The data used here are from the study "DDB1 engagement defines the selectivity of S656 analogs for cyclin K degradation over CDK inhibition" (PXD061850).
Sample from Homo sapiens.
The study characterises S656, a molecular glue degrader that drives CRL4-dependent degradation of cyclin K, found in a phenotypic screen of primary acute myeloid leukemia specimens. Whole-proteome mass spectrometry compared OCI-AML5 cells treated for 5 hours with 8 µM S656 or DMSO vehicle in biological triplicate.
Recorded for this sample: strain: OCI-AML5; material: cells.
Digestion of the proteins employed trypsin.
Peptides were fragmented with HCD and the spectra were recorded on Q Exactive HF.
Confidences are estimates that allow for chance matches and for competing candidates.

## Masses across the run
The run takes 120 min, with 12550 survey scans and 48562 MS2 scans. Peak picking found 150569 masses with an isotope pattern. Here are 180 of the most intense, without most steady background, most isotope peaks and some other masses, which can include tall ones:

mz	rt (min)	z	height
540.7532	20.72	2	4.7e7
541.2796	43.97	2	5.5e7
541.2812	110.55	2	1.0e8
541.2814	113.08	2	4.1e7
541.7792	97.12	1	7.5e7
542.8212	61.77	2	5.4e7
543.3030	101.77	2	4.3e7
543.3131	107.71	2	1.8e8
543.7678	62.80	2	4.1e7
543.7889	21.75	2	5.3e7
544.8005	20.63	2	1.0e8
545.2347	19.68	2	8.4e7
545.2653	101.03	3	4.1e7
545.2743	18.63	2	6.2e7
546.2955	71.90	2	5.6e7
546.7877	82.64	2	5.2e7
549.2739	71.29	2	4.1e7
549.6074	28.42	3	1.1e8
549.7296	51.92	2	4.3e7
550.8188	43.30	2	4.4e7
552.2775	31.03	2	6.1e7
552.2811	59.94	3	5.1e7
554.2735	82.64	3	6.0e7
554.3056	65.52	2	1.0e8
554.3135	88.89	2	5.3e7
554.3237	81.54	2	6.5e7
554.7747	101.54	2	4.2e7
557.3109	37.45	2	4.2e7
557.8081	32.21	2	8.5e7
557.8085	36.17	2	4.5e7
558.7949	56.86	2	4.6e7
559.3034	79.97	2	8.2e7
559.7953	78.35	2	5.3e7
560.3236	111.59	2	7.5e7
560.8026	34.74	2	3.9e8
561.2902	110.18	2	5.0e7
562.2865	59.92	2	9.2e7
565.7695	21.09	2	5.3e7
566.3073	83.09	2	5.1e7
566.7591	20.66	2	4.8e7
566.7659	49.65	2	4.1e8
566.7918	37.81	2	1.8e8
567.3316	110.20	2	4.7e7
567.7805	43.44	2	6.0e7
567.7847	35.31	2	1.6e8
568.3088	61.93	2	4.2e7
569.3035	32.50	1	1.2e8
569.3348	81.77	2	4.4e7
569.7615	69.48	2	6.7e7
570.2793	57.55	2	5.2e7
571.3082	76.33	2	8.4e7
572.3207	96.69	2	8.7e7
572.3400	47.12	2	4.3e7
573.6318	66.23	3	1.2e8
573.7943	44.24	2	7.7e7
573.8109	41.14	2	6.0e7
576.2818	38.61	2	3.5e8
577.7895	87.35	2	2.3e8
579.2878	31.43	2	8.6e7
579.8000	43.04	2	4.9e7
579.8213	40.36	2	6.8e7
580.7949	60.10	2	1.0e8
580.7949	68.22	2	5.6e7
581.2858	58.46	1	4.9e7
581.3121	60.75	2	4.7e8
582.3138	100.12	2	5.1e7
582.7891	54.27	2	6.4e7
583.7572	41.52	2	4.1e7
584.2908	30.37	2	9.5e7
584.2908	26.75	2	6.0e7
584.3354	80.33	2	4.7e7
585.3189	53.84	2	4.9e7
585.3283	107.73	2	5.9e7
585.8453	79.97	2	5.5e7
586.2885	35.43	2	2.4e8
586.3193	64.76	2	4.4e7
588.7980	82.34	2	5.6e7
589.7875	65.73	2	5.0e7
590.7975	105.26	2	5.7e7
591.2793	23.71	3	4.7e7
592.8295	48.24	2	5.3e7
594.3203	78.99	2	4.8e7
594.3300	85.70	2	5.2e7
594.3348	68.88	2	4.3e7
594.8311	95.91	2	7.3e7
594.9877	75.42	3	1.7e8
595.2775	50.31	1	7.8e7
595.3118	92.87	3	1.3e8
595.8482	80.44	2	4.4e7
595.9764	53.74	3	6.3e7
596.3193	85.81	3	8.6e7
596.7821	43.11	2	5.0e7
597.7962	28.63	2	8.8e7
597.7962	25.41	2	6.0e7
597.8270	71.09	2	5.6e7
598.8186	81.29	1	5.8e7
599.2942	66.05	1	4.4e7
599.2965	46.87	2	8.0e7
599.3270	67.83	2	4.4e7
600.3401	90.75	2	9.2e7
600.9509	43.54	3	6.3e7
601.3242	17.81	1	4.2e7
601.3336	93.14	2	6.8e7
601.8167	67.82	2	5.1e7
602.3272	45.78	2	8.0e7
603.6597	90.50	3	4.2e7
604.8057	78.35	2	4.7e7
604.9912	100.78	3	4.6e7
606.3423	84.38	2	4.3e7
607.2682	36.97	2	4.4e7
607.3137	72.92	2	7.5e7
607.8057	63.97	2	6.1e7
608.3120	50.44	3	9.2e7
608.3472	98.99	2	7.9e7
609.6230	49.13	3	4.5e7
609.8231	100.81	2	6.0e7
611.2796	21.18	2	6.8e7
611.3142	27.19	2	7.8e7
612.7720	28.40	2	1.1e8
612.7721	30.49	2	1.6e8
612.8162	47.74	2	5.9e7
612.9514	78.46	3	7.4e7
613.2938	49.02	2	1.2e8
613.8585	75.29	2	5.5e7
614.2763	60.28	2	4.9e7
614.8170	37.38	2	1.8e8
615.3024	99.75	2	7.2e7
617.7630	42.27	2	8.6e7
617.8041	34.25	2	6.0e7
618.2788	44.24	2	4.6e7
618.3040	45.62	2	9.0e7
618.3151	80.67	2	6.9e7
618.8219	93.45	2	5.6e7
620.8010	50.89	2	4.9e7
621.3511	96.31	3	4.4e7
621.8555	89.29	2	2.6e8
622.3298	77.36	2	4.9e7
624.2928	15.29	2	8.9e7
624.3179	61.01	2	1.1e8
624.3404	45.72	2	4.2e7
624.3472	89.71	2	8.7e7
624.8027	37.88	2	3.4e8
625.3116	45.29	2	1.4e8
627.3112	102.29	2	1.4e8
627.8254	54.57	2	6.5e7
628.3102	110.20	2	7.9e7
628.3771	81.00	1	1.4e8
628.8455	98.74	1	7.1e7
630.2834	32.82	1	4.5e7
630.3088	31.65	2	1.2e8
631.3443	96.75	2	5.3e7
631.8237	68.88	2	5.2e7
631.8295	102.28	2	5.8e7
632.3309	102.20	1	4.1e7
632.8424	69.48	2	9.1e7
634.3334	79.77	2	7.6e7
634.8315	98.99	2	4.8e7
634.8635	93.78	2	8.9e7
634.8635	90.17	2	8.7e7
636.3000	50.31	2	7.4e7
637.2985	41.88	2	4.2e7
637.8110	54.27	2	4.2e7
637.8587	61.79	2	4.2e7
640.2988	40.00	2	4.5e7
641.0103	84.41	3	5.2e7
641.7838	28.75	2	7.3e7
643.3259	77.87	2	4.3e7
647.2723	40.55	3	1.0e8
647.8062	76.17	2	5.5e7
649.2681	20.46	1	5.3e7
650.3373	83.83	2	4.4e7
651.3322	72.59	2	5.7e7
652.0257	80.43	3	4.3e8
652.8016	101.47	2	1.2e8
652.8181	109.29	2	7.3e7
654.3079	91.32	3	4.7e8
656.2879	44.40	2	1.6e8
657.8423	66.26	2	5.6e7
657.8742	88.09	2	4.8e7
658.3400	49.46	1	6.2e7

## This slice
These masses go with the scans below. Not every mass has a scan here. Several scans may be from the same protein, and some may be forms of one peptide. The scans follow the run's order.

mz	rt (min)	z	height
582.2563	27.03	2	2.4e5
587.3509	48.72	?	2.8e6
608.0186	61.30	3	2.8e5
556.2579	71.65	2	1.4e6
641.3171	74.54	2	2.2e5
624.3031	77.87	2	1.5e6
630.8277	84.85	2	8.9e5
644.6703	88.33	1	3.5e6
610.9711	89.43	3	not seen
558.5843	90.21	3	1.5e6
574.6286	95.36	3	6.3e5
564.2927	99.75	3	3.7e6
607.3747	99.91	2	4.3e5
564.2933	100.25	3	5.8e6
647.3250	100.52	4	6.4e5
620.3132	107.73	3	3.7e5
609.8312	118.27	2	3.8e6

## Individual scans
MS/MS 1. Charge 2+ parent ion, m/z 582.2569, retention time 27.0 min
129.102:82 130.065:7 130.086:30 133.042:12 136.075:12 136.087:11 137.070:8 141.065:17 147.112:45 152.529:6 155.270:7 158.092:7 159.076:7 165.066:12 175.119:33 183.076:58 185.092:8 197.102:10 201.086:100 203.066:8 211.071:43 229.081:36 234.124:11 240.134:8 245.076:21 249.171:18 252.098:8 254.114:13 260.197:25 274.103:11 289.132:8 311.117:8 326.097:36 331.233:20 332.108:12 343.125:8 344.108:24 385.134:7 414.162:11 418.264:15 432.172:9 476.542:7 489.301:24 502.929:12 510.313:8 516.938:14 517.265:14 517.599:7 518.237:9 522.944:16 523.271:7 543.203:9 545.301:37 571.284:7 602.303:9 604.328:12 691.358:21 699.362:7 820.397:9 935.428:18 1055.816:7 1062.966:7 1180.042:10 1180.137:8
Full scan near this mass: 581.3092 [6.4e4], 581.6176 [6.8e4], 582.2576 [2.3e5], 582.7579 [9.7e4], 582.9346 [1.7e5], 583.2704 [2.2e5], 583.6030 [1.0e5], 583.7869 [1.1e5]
Peptide call: (+26)-DSDESDASALK
Estimated confidence: 85%
Next best: n/a
Protein: Dedicator of cytokinesis protein 11 (DOCK11, Q5JSL3)
Assigned peaks: a_2 = 201.086, y_1-H2O = 129.102, y_1 = 147.112, b_2-H2O = 211.071, b_2 = 229.081, b_3-H2O = 326.097, y_1-NH3 = 130.086, y_2 = 260.197, y_5 = 489.301, b_3 = 344.108, internal DE = 245.076, y_7 = 691.358, y_3 = 331.233, y_9 = 935.428, internal AS-H2O = 141.065, y_4 = 418.264, y_6 = 604.328, internal SDE = 332.108, internal SDA = 274.103, y_8 = 820.397, internal SD = 203.066, internal AS = 159.076

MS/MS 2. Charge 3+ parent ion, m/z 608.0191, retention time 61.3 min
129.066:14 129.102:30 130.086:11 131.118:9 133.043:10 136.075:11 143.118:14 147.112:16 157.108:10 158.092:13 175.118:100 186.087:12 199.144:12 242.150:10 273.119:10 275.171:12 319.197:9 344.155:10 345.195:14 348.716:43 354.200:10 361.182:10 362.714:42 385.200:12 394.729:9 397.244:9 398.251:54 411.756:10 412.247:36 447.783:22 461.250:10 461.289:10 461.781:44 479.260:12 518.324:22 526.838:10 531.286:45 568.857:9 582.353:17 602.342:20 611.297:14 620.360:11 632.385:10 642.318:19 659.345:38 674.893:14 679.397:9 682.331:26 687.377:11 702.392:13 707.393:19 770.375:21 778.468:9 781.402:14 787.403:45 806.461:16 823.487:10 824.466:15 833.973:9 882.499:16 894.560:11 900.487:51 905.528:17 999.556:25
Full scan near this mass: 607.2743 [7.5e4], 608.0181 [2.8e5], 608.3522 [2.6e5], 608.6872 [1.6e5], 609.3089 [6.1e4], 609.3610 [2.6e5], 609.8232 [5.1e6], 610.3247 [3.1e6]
Peptide call: RRPLNSVVLQQGLADR
Estimated confidence: 99%
Next best: n/a
Protein: Mitochondrial chaperone BCS1 (BCS1L, Q9Y276)
Assigned peaks: y_1 = 175.118, y_8 = 900.487, y_5 = 531.286, y_7 = 787.403, b_8^2 = 461.781, b_6^2 = 362.714, y_6 = 659.345, b_7^2 = 412.247, y_9 = 999.556, b_9^2 = 518.324, y_7-NH3 = 770.375, prec-NH3^3 = 602.342, b_6-NH3 = 707.393, y_6-NH3 = 642.318, b_10^2 = 582.353, b_8-NH3 = 905.528, b_7-NH3 = 806.461, b_15^2 = 824.466, b_12^2 = 674.893, y_1-NH3 = 158.092, internal VV = 199.144, internal QG = 186.087, y_7-H2O^2 = 385.200, b_5-NH3 = 620.360, b_2^2 = 157.108, internal LQ = 242.150, y_3-NH3 = 344.155, b_7 = 823.487, y_2-NH3 = 273.119, y_3 = 361.182, b_6-NH3^2 = 354.200, b_5^2 = 319.197

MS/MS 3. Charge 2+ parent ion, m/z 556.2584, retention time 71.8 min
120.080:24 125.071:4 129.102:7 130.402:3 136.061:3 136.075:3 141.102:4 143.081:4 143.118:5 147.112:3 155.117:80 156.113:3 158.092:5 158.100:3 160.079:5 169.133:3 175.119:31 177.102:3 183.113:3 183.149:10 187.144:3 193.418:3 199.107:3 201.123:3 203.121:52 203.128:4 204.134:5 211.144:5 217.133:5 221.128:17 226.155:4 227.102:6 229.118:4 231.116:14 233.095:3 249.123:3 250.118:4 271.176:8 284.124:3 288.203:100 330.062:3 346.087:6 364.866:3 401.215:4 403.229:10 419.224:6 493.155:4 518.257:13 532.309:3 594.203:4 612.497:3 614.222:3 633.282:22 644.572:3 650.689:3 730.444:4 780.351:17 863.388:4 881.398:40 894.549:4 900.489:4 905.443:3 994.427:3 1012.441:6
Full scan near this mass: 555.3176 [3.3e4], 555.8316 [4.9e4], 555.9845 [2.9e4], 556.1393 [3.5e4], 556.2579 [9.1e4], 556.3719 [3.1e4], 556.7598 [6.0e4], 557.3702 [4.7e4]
Peptide call: VMTFDDDIR
Estimated confidence: 99%
Next best: n/a
Protein: Armadillo repeat-containing protein 6 (ARMC6, Q6NXE6)
Assigned peaks: y_2 = 288.203, a_2 = 203.121, y_7 = 881.398, y_1 = 175.119, imm(F) = 120.080, y_5 = 633.282, y_6 = 780.351, internal TF-CO = 221.128, b_2 = 231.116, y_4 = 518.257, y_3 = 403.229, y_2-NH3 = 271.176, y_8 = 1012.441, internal DDD = 346.087, y_1-NH3 = 158.092, internal FDDD = 493.155, internal DI = 229.118, y_7-H2O = 863.388, internal DI-CO = 201.123, y_8-H2O = 994.427, internal TF = 249.123, internal MT = 233.095

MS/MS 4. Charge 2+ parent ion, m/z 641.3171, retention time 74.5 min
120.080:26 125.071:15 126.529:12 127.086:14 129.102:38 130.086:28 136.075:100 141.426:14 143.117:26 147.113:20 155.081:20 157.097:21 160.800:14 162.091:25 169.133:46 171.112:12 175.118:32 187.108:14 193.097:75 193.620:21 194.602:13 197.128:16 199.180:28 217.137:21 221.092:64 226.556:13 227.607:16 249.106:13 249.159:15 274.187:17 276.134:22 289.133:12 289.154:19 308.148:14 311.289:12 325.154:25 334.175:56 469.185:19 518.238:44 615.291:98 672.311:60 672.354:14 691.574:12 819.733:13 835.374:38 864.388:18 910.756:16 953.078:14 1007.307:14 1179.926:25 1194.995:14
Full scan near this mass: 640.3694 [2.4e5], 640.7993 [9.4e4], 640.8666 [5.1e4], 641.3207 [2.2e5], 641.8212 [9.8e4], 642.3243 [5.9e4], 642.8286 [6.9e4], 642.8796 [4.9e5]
Peptide call: GYLLYGPPGC(cam)GK
Estimated confidence: 99%
Next best: n/a
Protein: Mitochondrial chaperone BCS1 (BCS1L, Q9Y276)
Assigned peaks: imm(Y) = 136.075, y_6 = 615.291, a_2 = 193.097, b_2 = 221.092, y_7 = 672.311, b_3 = 334.175, y_5 = 518.238, y_1-H2O = 129.102, y_8 = 835.374, y_1-NH3 = 130.086, y_1 = 147.113, internal GP = 155.081, internal PPGC(cam)G = 469.185, internal GP-CO = 127.086, y_6^2 = 308.148, y_2-NH3 = 187.108

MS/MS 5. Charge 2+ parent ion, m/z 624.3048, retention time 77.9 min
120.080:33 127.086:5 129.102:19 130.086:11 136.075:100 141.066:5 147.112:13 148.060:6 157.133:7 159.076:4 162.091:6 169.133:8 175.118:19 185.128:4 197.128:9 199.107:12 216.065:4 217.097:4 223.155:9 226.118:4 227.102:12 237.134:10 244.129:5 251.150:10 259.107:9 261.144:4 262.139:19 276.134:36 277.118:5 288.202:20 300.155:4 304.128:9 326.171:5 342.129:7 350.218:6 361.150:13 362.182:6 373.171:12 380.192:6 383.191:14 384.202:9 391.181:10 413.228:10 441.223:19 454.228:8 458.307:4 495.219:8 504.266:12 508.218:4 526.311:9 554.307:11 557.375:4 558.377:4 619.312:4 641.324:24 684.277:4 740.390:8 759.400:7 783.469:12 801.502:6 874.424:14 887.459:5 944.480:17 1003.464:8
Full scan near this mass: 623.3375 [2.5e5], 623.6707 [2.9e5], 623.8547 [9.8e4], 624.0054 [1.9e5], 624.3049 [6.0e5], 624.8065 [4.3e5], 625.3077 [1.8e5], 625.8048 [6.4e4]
Peptide call: (+26)-NYGFVHIEDK
Estimated confidence: 90%
Next best: n/a
Protein: RNA-binding protein 4B (RBM4B, Q9BQ04) (or a close relative)
Assigned peaks: imm(Y) = 136.075, a_2 = 276.134, imm(F) = 120.080, y_5 = 641.324, internal GFVH = 441.223, y_2 = 262.139, y_1-H2O = 129.102, y_8 = 944.480, b_3 = 361.150, y_1 = 147.112, y_4 = 504.266, y_3-H2O = 373.171, y_1-NH3 = 130.086, internal VH = 237.134, internal HI = 251.150, y_3 = 391.181, b_2 = 304.128, internal HI-CO = 223.155, internal FVH = 384.202, y_6 = 740.390, internal HIED = 495.219, internal HIE-H2O = 362.182, internal HIE = 380.192, internal VHI = 350.218, y_7 = 887.459, y_2-H2O = 244.129, b_1 = 141.066, b_4 = 508.218

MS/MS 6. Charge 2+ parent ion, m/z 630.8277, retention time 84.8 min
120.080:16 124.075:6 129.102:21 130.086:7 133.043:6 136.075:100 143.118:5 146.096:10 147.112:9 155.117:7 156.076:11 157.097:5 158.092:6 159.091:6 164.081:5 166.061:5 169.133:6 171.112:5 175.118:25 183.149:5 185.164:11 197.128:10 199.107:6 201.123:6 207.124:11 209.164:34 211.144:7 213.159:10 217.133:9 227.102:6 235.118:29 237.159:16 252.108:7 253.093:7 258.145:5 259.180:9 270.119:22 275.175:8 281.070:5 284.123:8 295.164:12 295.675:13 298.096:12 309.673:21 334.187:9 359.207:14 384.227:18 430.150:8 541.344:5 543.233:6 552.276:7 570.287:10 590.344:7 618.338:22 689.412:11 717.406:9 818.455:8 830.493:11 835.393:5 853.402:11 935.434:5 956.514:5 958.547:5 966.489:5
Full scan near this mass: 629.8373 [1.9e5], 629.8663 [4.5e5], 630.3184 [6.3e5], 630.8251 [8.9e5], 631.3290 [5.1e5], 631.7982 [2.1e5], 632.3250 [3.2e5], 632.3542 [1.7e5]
Peptide call: no peptide assigned

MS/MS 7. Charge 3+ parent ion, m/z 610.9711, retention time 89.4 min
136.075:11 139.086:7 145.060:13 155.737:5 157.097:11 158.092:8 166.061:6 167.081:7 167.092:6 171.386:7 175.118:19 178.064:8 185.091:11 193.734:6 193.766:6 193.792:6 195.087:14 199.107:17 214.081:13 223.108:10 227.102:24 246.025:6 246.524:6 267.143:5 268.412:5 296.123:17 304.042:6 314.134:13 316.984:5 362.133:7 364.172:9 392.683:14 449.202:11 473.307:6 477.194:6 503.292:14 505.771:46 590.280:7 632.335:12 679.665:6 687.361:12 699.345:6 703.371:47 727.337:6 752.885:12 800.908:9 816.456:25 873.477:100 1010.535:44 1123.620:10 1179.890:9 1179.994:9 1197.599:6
Peptide call: GSSPESYIHGIAESQLR
Estimated confidence: 99%
Next best: n/a
Protein: Dedicator of cytokinesis protein 11 (DOCK11, Q5JSL3)
Assigned peaks: y_8 = 873.477, y_6 = 703.371, y_9^2 = 505.771, y_9 = 1010.535, y_7 = 816.456, internal PE = 227.102, y_1 = 175.118, internal PE-CO = 199.107, internal SPE-H2O = 296.123, y_4 = 503.292, internal HG = 195.087, b_3-H2O = 214.081, b_2 = 145.060, internal SPE = 314.134, y_12^2 = 687.361, y_5 = 632.335, internal SP = 185.091, internal SP-CO = 157.097, imm(Y) = 136.075, y_10 = 1123.620, y_1-NH3 = 158.092, internal SP-H2O = 167.081, internal PESYI = 590.280, internal HG-CO = 167.092, internal PESY = 477.194, internal PESYIH = 727.337

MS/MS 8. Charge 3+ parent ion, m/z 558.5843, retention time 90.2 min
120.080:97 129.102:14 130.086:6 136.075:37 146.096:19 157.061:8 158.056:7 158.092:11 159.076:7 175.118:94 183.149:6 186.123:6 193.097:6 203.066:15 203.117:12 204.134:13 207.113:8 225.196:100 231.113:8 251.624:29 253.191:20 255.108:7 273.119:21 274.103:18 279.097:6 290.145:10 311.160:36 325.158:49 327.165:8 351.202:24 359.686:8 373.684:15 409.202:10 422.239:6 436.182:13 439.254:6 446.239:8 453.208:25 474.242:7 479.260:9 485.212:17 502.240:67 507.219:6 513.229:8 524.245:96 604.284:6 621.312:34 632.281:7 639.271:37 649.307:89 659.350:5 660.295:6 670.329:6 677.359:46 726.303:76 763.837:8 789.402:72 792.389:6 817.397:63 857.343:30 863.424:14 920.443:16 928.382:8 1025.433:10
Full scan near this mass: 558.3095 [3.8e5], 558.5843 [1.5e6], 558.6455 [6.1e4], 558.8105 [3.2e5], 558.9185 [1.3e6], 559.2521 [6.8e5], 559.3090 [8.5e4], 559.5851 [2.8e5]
Peptide call: (+26)-FGDRFPAMSDAYDR
Estimated confidence: 85%
Next best: n/a
Protein: Purine nucleoside phosphorylase (PNP, P00491)
Assigned peaks: imm(F) = 120.080, y_4 = 524.245, y_1 = 175.118, b_5 = 649.307, y_6 = 726.303, a_7 = 789.402, b_4 = 502.240, b_7 = 817.397, b_5^2 = 325.158, imm(Y) = 136.075, y_5 = 639.271, a_5 = 621.312, y_7 = 857.343, b_4^2 = 251.624, y_3 = 453.208, y_2-NH3 = 273.119, a_1 = 146.096, internal SDA = 274.103, b_4-NH3 = 485.212, internal SD = 203.066, b_6^2 = 373.684, y_3-NH3 = 436.182, a_2 = 203.117, y_1-NH3 = 158.092, y_2 = 290.145, b_7^2 = 409.202, y_9 = 1025.433, b_2 = 231.113, y_8 = 928.382, a_4 = 474.242, b_5-NH3 = 632.281, y_4-NH3 = 507.219, internal YD = 279.097

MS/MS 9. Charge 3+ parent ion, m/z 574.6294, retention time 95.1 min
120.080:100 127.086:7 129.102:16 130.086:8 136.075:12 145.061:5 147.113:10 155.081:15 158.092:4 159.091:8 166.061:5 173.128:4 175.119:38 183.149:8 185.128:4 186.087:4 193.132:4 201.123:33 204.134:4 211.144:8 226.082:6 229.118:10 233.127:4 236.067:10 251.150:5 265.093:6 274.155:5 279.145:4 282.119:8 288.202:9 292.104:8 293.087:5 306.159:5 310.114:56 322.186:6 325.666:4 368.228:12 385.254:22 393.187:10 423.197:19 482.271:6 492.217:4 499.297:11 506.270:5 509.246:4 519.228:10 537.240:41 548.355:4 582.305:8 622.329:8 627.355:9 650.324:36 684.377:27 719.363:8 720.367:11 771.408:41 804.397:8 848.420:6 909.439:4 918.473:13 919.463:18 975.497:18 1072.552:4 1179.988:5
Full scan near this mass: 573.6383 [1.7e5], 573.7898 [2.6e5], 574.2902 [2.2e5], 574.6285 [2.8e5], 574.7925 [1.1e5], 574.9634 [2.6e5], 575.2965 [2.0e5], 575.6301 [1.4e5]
Peptide call: (cam)-DHINLPGFSGQNPLR
Estimated confidence: 65%
Next best: DH(cam)INLPGFSGQNPLR (confidence 10%)
The site of the modification is ambiguous.
Protein: Purine nucleoside phosphorylase (PNP, P00491), if the peptide is right
Assigned peaks (best match): imm(F) = 120.080, b_2 = 310.114, b_4 = 537.240, y_7 = 771.408, y_1 = 175.119, b_5 = 650.324, y_6 = 684.377, y_3 = 385.254, b_3 = 423.197, y_9 = 975.497, internal PG = 155.081, y_8 = 918.473, y_3-NH3 = 368.228, y_4 = 499.297, b_4-H2O = 519.228, y_2 = 288.202, y_5 = 627.355, a_2 = 282.119, a_5 = 622.329, b_2-H2O = 292.104, b_7 = 804.397, internal LP = 211.144, internal LP-CO = 183.149, internal PG-CO = 127.086, y_4-NH3 = 482.271, a_1 = 145.061, internal HI = 251.150, a_4 = 509.246, b_5^2 = 325.666, internal GQ = 186.087, y_1-NH3 = 158.092, y_10 = 1072.552, y_3^2 = 193.132

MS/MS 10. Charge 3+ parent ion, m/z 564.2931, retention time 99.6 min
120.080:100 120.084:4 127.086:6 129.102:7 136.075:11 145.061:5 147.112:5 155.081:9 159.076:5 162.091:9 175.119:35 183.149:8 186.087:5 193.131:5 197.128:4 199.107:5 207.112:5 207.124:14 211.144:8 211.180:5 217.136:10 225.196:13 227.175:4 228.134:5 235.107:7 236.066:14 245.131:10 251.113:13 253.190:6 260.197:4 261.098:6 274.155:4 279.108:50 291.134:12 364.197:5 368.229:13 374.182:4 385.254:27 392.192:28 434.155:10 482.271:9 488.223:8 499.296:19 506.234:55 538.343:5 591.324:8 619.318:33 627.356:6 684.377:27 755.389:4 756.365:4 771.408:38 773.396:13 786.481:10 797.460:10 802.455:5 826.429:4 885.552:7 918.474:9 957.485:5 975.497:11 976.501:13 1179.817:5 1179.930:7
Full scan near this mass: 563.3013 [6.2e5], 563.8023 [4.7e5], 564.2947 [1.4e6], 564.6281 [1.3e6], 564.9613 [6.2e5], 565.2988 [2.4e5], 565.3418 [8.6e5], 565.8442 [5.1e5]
Peptide call: (+26)-DHINLPGFSGQNPLR
Estimated confidence: 90%
Next best: n/a
Protein: Purine nucleoside phosphorylase (PNP, P00491)
Assigned peaks: imm(F) = 120.080, b_4 = 506.234, b_2 = 279.108, y_7 = 771.408, y_1 = 175.119, b_5 = 619.318, b_3 = 392.192, y_6 = 684.377, y_3 = 385.254, y_4 = 499.296, y_3-NH3 = 368.229, y_9+i = 976.501, a_2 = 251.113, b_7 = 773.396, y_9 = 975.497, y_8 = 918.474, internal PG = 155.081, y_4-NH3 = 482.271, a_5 = 591.324, internal LP = 211.144, internal LP-CO = 183.149, b_4-H2O = 488.223, internal FS = 235.107, y_5 = 627.356, b_2-H2O = 261.098, internal PG-CO = 127.086, y_3^2 = 193.131, internal FS-CO = 207.112, internal GQ = 186.087, a_3 = 364.197, internal IN = 228.134, internal SG = 145.061, y_9-H2O = 957.485, b_3-H2O = 374.182, b_7-NH3 = 756.365

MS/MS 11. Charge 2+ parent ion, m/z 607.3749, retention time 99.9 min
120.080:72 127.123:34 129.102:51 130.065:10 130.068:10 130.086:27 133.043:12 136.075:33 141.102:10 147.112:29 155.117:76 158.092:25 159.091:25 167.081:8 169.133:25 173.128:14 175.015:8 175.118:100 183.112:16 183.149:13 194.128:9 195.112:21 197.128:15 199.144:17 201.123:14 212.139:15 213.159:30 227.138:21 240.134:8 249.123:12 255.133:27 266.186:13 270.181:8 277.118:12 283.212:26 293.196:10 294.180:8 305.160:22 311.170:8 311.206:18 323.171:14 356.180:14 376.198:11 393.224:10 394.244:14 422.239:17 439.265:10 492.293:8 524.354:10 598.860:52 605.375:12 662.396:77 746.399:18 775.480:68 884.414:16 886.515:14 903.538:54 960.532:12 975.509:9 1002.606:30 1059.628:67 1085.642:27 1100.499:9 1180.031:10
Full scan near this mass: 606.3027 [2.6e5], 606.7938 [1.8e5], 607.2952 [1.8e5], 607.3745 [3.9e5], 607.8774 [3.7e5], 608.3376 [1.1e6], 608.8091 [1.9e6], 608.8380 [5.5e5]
Peptide call: (+26)-KGVQLGLVAFR
Estimated confidence: 90%
Next best: n/a
Protein: Mitochondrial chaperone BCS1 (BCS1L, Q9Y276)
Assigned peaks: y_1 = 175.118, y_6 = 662.396, b_1 = 155.117, imm(F) = 120.080, y_7 = 775.480, y_10 = 1059.628, y_8 = 903.538, prec-NH3^2 = 598.860, a_1 = 127.123, y_9 = 1002.606, internal LV = 213.159, a_3 = 283.212, y_1-NH3 = 158.092, y_2-NH3 = 305.160, b_2-NH3 = 195.112, b_3 = 311.206, b_4-NH3 = 422.239, b_2 = 212.139, y_8-NH3 = 886.515, y_5 = 605.375, y_3-NH3 = 376.198, y_3 = 393.224, b_4 = 439.265, b_3-H2O = 293.196, b_2-H2O = 194.128, internal GLV = 270.181, b_3-NH3 = 294.180, y_4 = 492.293

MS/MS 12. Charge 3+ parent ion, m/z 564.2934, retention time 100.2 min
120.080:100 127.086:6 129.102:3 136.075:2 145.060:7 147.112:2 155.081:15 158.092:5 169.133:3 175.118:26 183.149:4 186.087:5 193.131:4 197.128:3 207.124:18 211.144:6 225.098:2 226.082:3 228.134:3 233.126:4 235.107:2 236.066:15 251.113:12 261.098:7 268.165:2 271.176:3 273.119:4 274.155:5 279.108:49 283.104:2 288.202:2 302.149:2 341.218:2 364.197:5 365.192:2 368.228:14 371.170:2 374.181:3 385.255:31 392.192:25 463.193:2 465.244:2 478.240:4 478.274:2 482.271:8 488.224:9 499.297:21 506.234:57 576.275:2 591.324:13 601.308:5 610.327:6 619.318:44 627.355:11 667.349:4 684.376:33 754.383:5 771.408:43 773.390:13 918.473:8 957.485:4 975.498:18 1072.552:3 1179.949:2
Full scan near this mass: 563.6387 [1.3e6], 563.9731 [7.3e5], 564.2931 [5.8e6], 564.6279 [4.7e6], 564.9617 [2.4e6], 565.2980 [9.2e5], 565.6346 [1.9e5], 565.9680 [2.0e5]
The same precursor as scan 10. Shared peaks include that scan's y_3, y_3^2, y_4, y_5, y_6, y_7, y_8 and y_9.
Peptide call: (+26)-DHINLPGFSGQNPLR
Estimated confidence: 90%
Next best: n/a
Protein: Purine nucleoside phosphorylase (PNP, P00491)
Assigned peaks: imm(F) = 120.080, b_4 = 506.234, b_2 = 279.108, b_5 = 619.318, y_7 = 771.408, y_6 = 684.376, y_3 = 385.255, y_1 = 175.118, b_3 = 392.192, y_4 = 499.297, y_9 = 975.498, internal PG = 155.081, y_3-NH3 = 368.228, b_7 = 773.390, a_5 = 591.324, a_2 = 251.113, y_5 = 627.355, b_4-H2O = 488.224, y_8 = 918.473, y_4-NH3 = 482.271, b_2-H2O = 261.098, internal SG = 145.060, internal PG-CO = 127.086, internal LP = 211.144, y_5-NH3 = 610.327, b_5-H2O = 601.308, y_7-NH3 = 754.383, internal GQ = 186.087, y_1-NH3 = 158.092, a_3 = 364.197, y_3^2 = 193.131, internal LP-CO = 183.149, y_6-NH3 = 667.349, a_4 = 478.240, y_9-H2O = 957.485, internal SGQ = 273.119, b_3-H2O = 374.181, internal IN = 228.134, y_2-NH3 = 271.176, y_10 = 1072.552, internal HIN = 365.192, internal LPG = 268.165, internal FS = 235.107, y_2 = 288.202, internal PGF = 302.149, internal INL = 341.218, internal HINL = 478.274

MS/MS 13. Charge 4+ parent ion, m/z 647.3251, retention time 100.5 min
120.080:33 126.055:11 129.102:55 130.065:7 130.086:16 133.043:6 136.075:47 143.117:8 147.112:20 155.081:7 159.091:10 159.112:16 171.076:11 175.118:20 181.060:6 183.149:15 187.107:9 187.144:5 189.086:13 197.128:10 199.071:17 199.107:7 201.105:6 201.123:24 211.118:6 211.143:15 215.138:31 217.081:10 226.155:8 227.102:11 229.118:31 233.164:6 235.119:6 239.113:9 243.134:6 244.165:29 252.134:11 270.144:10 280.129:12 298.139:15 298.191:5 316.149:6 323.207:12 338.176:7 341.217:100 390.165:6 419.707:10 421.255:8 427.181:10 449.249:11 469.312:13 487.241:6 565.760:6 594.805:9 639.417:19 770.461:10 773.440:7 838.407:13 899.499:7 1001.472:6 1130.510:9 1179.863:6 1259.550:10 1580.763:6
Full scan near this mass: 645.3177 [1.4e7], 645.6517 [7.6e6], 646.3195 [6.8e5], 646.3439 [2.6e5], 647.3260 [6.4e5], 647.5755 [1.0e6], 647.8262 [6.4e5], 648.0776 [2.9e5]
Peptide call: ESVELPLTHPEYYEEMGIKPPK
Estimated confidence: 90%
Next best: n/a
Protein: 26S proteasome regulatory subunit 4 (PSMC1, P62191)
Assigned peaks: y_3 = 341.217, y_1-H2O = 129.102, imm(Y) = 136.075, y_2 = 244.165, y_1 = 147.112, y_6 = 639.417, b_2-H2O = 199.071, y_1-NH3 = 130.086, b_3-H2O = 298.139, a_2 = 189.086, y_4 = 469.312, y_3-H2O = 323.207, internal PLTH = 449.249, y_7 = 770.461, b_2 = 217.081, b_4-H2O = 427.181, y_2-H2O = 226.155, y_8 = 899.499, internal PEY = 390.165, y_13 = 1580.763, b_3 = 316.149

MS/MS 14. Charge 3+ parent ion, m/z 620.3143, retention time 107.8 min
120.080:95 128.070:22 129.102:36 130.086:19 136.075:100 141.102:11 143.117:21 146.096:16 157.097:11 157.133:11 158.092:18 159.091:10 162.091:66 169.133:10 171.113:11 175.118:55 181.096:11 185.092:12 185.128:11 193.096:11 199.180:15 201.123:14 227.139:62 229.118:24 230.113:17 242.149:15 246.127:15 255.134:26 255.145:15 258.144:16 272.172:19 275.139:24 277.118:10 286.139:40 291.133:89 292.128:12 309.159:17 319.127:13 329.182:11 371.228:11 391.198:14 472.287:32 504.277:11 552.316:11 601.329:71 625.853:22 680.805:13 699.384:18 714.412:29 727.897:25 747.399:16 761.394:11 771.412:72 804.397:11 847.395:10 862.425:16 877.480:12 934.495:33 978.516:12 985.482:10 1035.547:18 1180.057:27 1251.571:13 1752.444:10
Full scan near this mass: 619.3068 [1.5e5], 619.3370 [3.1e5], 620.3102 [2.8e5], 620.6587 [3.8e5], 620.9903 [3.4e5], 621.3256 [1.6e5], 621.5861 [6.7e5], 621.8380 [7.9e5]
Peptide call: unassigned
Some peaks fit a peptide that may have been co-isolated: LDGLVETPTGYIESLPR (3+), giving y_1 = 175.118, b_2 = 229.118, y_2 = 272.172, b_3 = 286.139, y_4 = 472.287, y_5 = 601.329, y_6 = 714.412, y_7 = 877.480, y_8 = 934.495, y_9 = 1035.547

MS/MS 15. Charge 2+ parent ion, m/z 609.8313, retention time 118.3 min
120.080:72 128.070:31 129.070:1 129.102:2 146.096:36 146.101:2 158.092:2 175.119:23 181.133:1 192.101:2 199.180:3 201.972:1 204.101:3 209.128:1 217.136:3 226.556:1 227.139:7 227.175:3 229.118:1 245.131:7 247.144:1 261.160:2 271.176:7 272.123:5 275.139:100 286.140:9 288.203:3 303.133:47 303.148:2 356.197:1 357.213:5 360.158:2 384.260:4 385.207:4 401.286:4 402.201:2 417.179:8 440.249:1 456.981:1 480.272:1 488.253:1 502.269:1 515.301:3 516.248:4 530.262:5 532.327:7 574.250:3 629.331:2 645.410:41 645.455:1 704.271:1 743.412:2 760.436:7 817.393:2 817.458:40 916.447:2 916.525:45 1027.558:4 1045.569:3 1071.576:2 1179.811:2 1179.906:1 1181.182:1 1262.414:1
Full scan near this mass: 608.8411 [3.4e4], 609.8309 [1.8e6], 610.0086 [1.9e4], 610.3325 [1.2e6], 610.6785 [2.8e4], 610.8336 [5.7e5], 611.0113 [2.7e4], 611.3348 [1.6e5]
Peptide call: (+26)-FEVGDIMLIR
Estimated confidence: 90%
Next best: n/a
Protein: Purine nucleoside phosphorylase (PNP, P00491)
Assigned peaks: a_2 = 275.139, imm(F) = 120.080, b_2 = 303.133, y_8 = 916.525, y_5 = 645.410, y_7 = 817.458, a_1 = 146.096, y_1 = 175.119, internal EVG = 286.140, internal GDIM = 417.179, y_6 = 760.436, y_4 = 532.327, y_2-NH3 = 271.176, internal IM = 245.131, internal VGD = 272.123, y_3 = 401.286, y_9-H2O = 1027.558, internal VGDI = 385.207, y_3-NH3 = 384.260, internal LI-CO = 199.180, y_2 = 288.203, y_4-NH3 = 515.301, internal IM-CO = 217.136, internal LI = 227.175, b_5 = 574.250, y_9 = 1045.569, y_1-NH3 = 158.092, internal DIM = 360.158, y_6-NH3 = 743.412, b_3 = 402.201, internal EV = 229.118

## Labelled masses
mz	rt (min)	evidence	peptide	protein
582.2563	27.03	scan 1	(+26)-DSDESDASALK	DOCK11
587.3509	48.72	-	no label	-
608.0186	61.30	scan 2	RRPLNSVVLQQGLADR	BCS1L
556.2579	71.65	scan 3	VMTFDDDIR	ARMC6
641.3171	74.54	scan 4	GYLLYGPPGC(cam)GK	BCS1L
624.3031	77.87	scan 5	(+26)-NYGFVHIEDK	RBM4B (or a close relative)
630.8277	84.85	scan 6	no label	-
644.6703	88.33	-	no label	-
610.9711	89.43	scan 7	GSSPESYIHGIAESQLR	DOCK11
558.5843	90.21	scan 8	(+26)-FGDRFPAMSDAYDR	PNP
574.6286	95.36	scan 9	(cam)-DHINLPGFSGQNPLR (uncertain)	PNP, if the peptide is right
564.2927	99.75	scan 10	(+26)-DHINLPGFSGQNPLR	PNP
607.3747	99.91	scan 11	(+26)-KGVQLGLVAFR	BCS1L
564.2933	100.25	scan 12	(+26)-DHINLPGFSGQNPLR	PNP
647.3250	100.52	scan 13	ESVELPLTHPEYYEEMGIKPPK	PSMC1
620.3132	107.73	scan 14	no label	-
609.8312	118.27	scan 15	(+26)-FEVGDIMLIR	PNP

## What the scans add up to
- Scans 1 and 7: 2 peptides of Dedicator of cytokinesis protein 11 (DOCK11, Q5JSL3). These scans cover residues 443-459 and 672-682 of its 2073 residues.
- Scans 2, 4 and 11: 3 peptides of Mitochondrial chaperone BCS1 (BCS1L, Q9Y276). These scans cover residues 34-44, 185-200 and 225-236 of its 419 residues.
- Scans 8, 10, 12 and 15: 3 peptides of Purine nucleoside phosphorylase (PNP, P00491). These scans cover residues 124-148 and 155-168 of its 289 residues. Scan 9 may belong here too.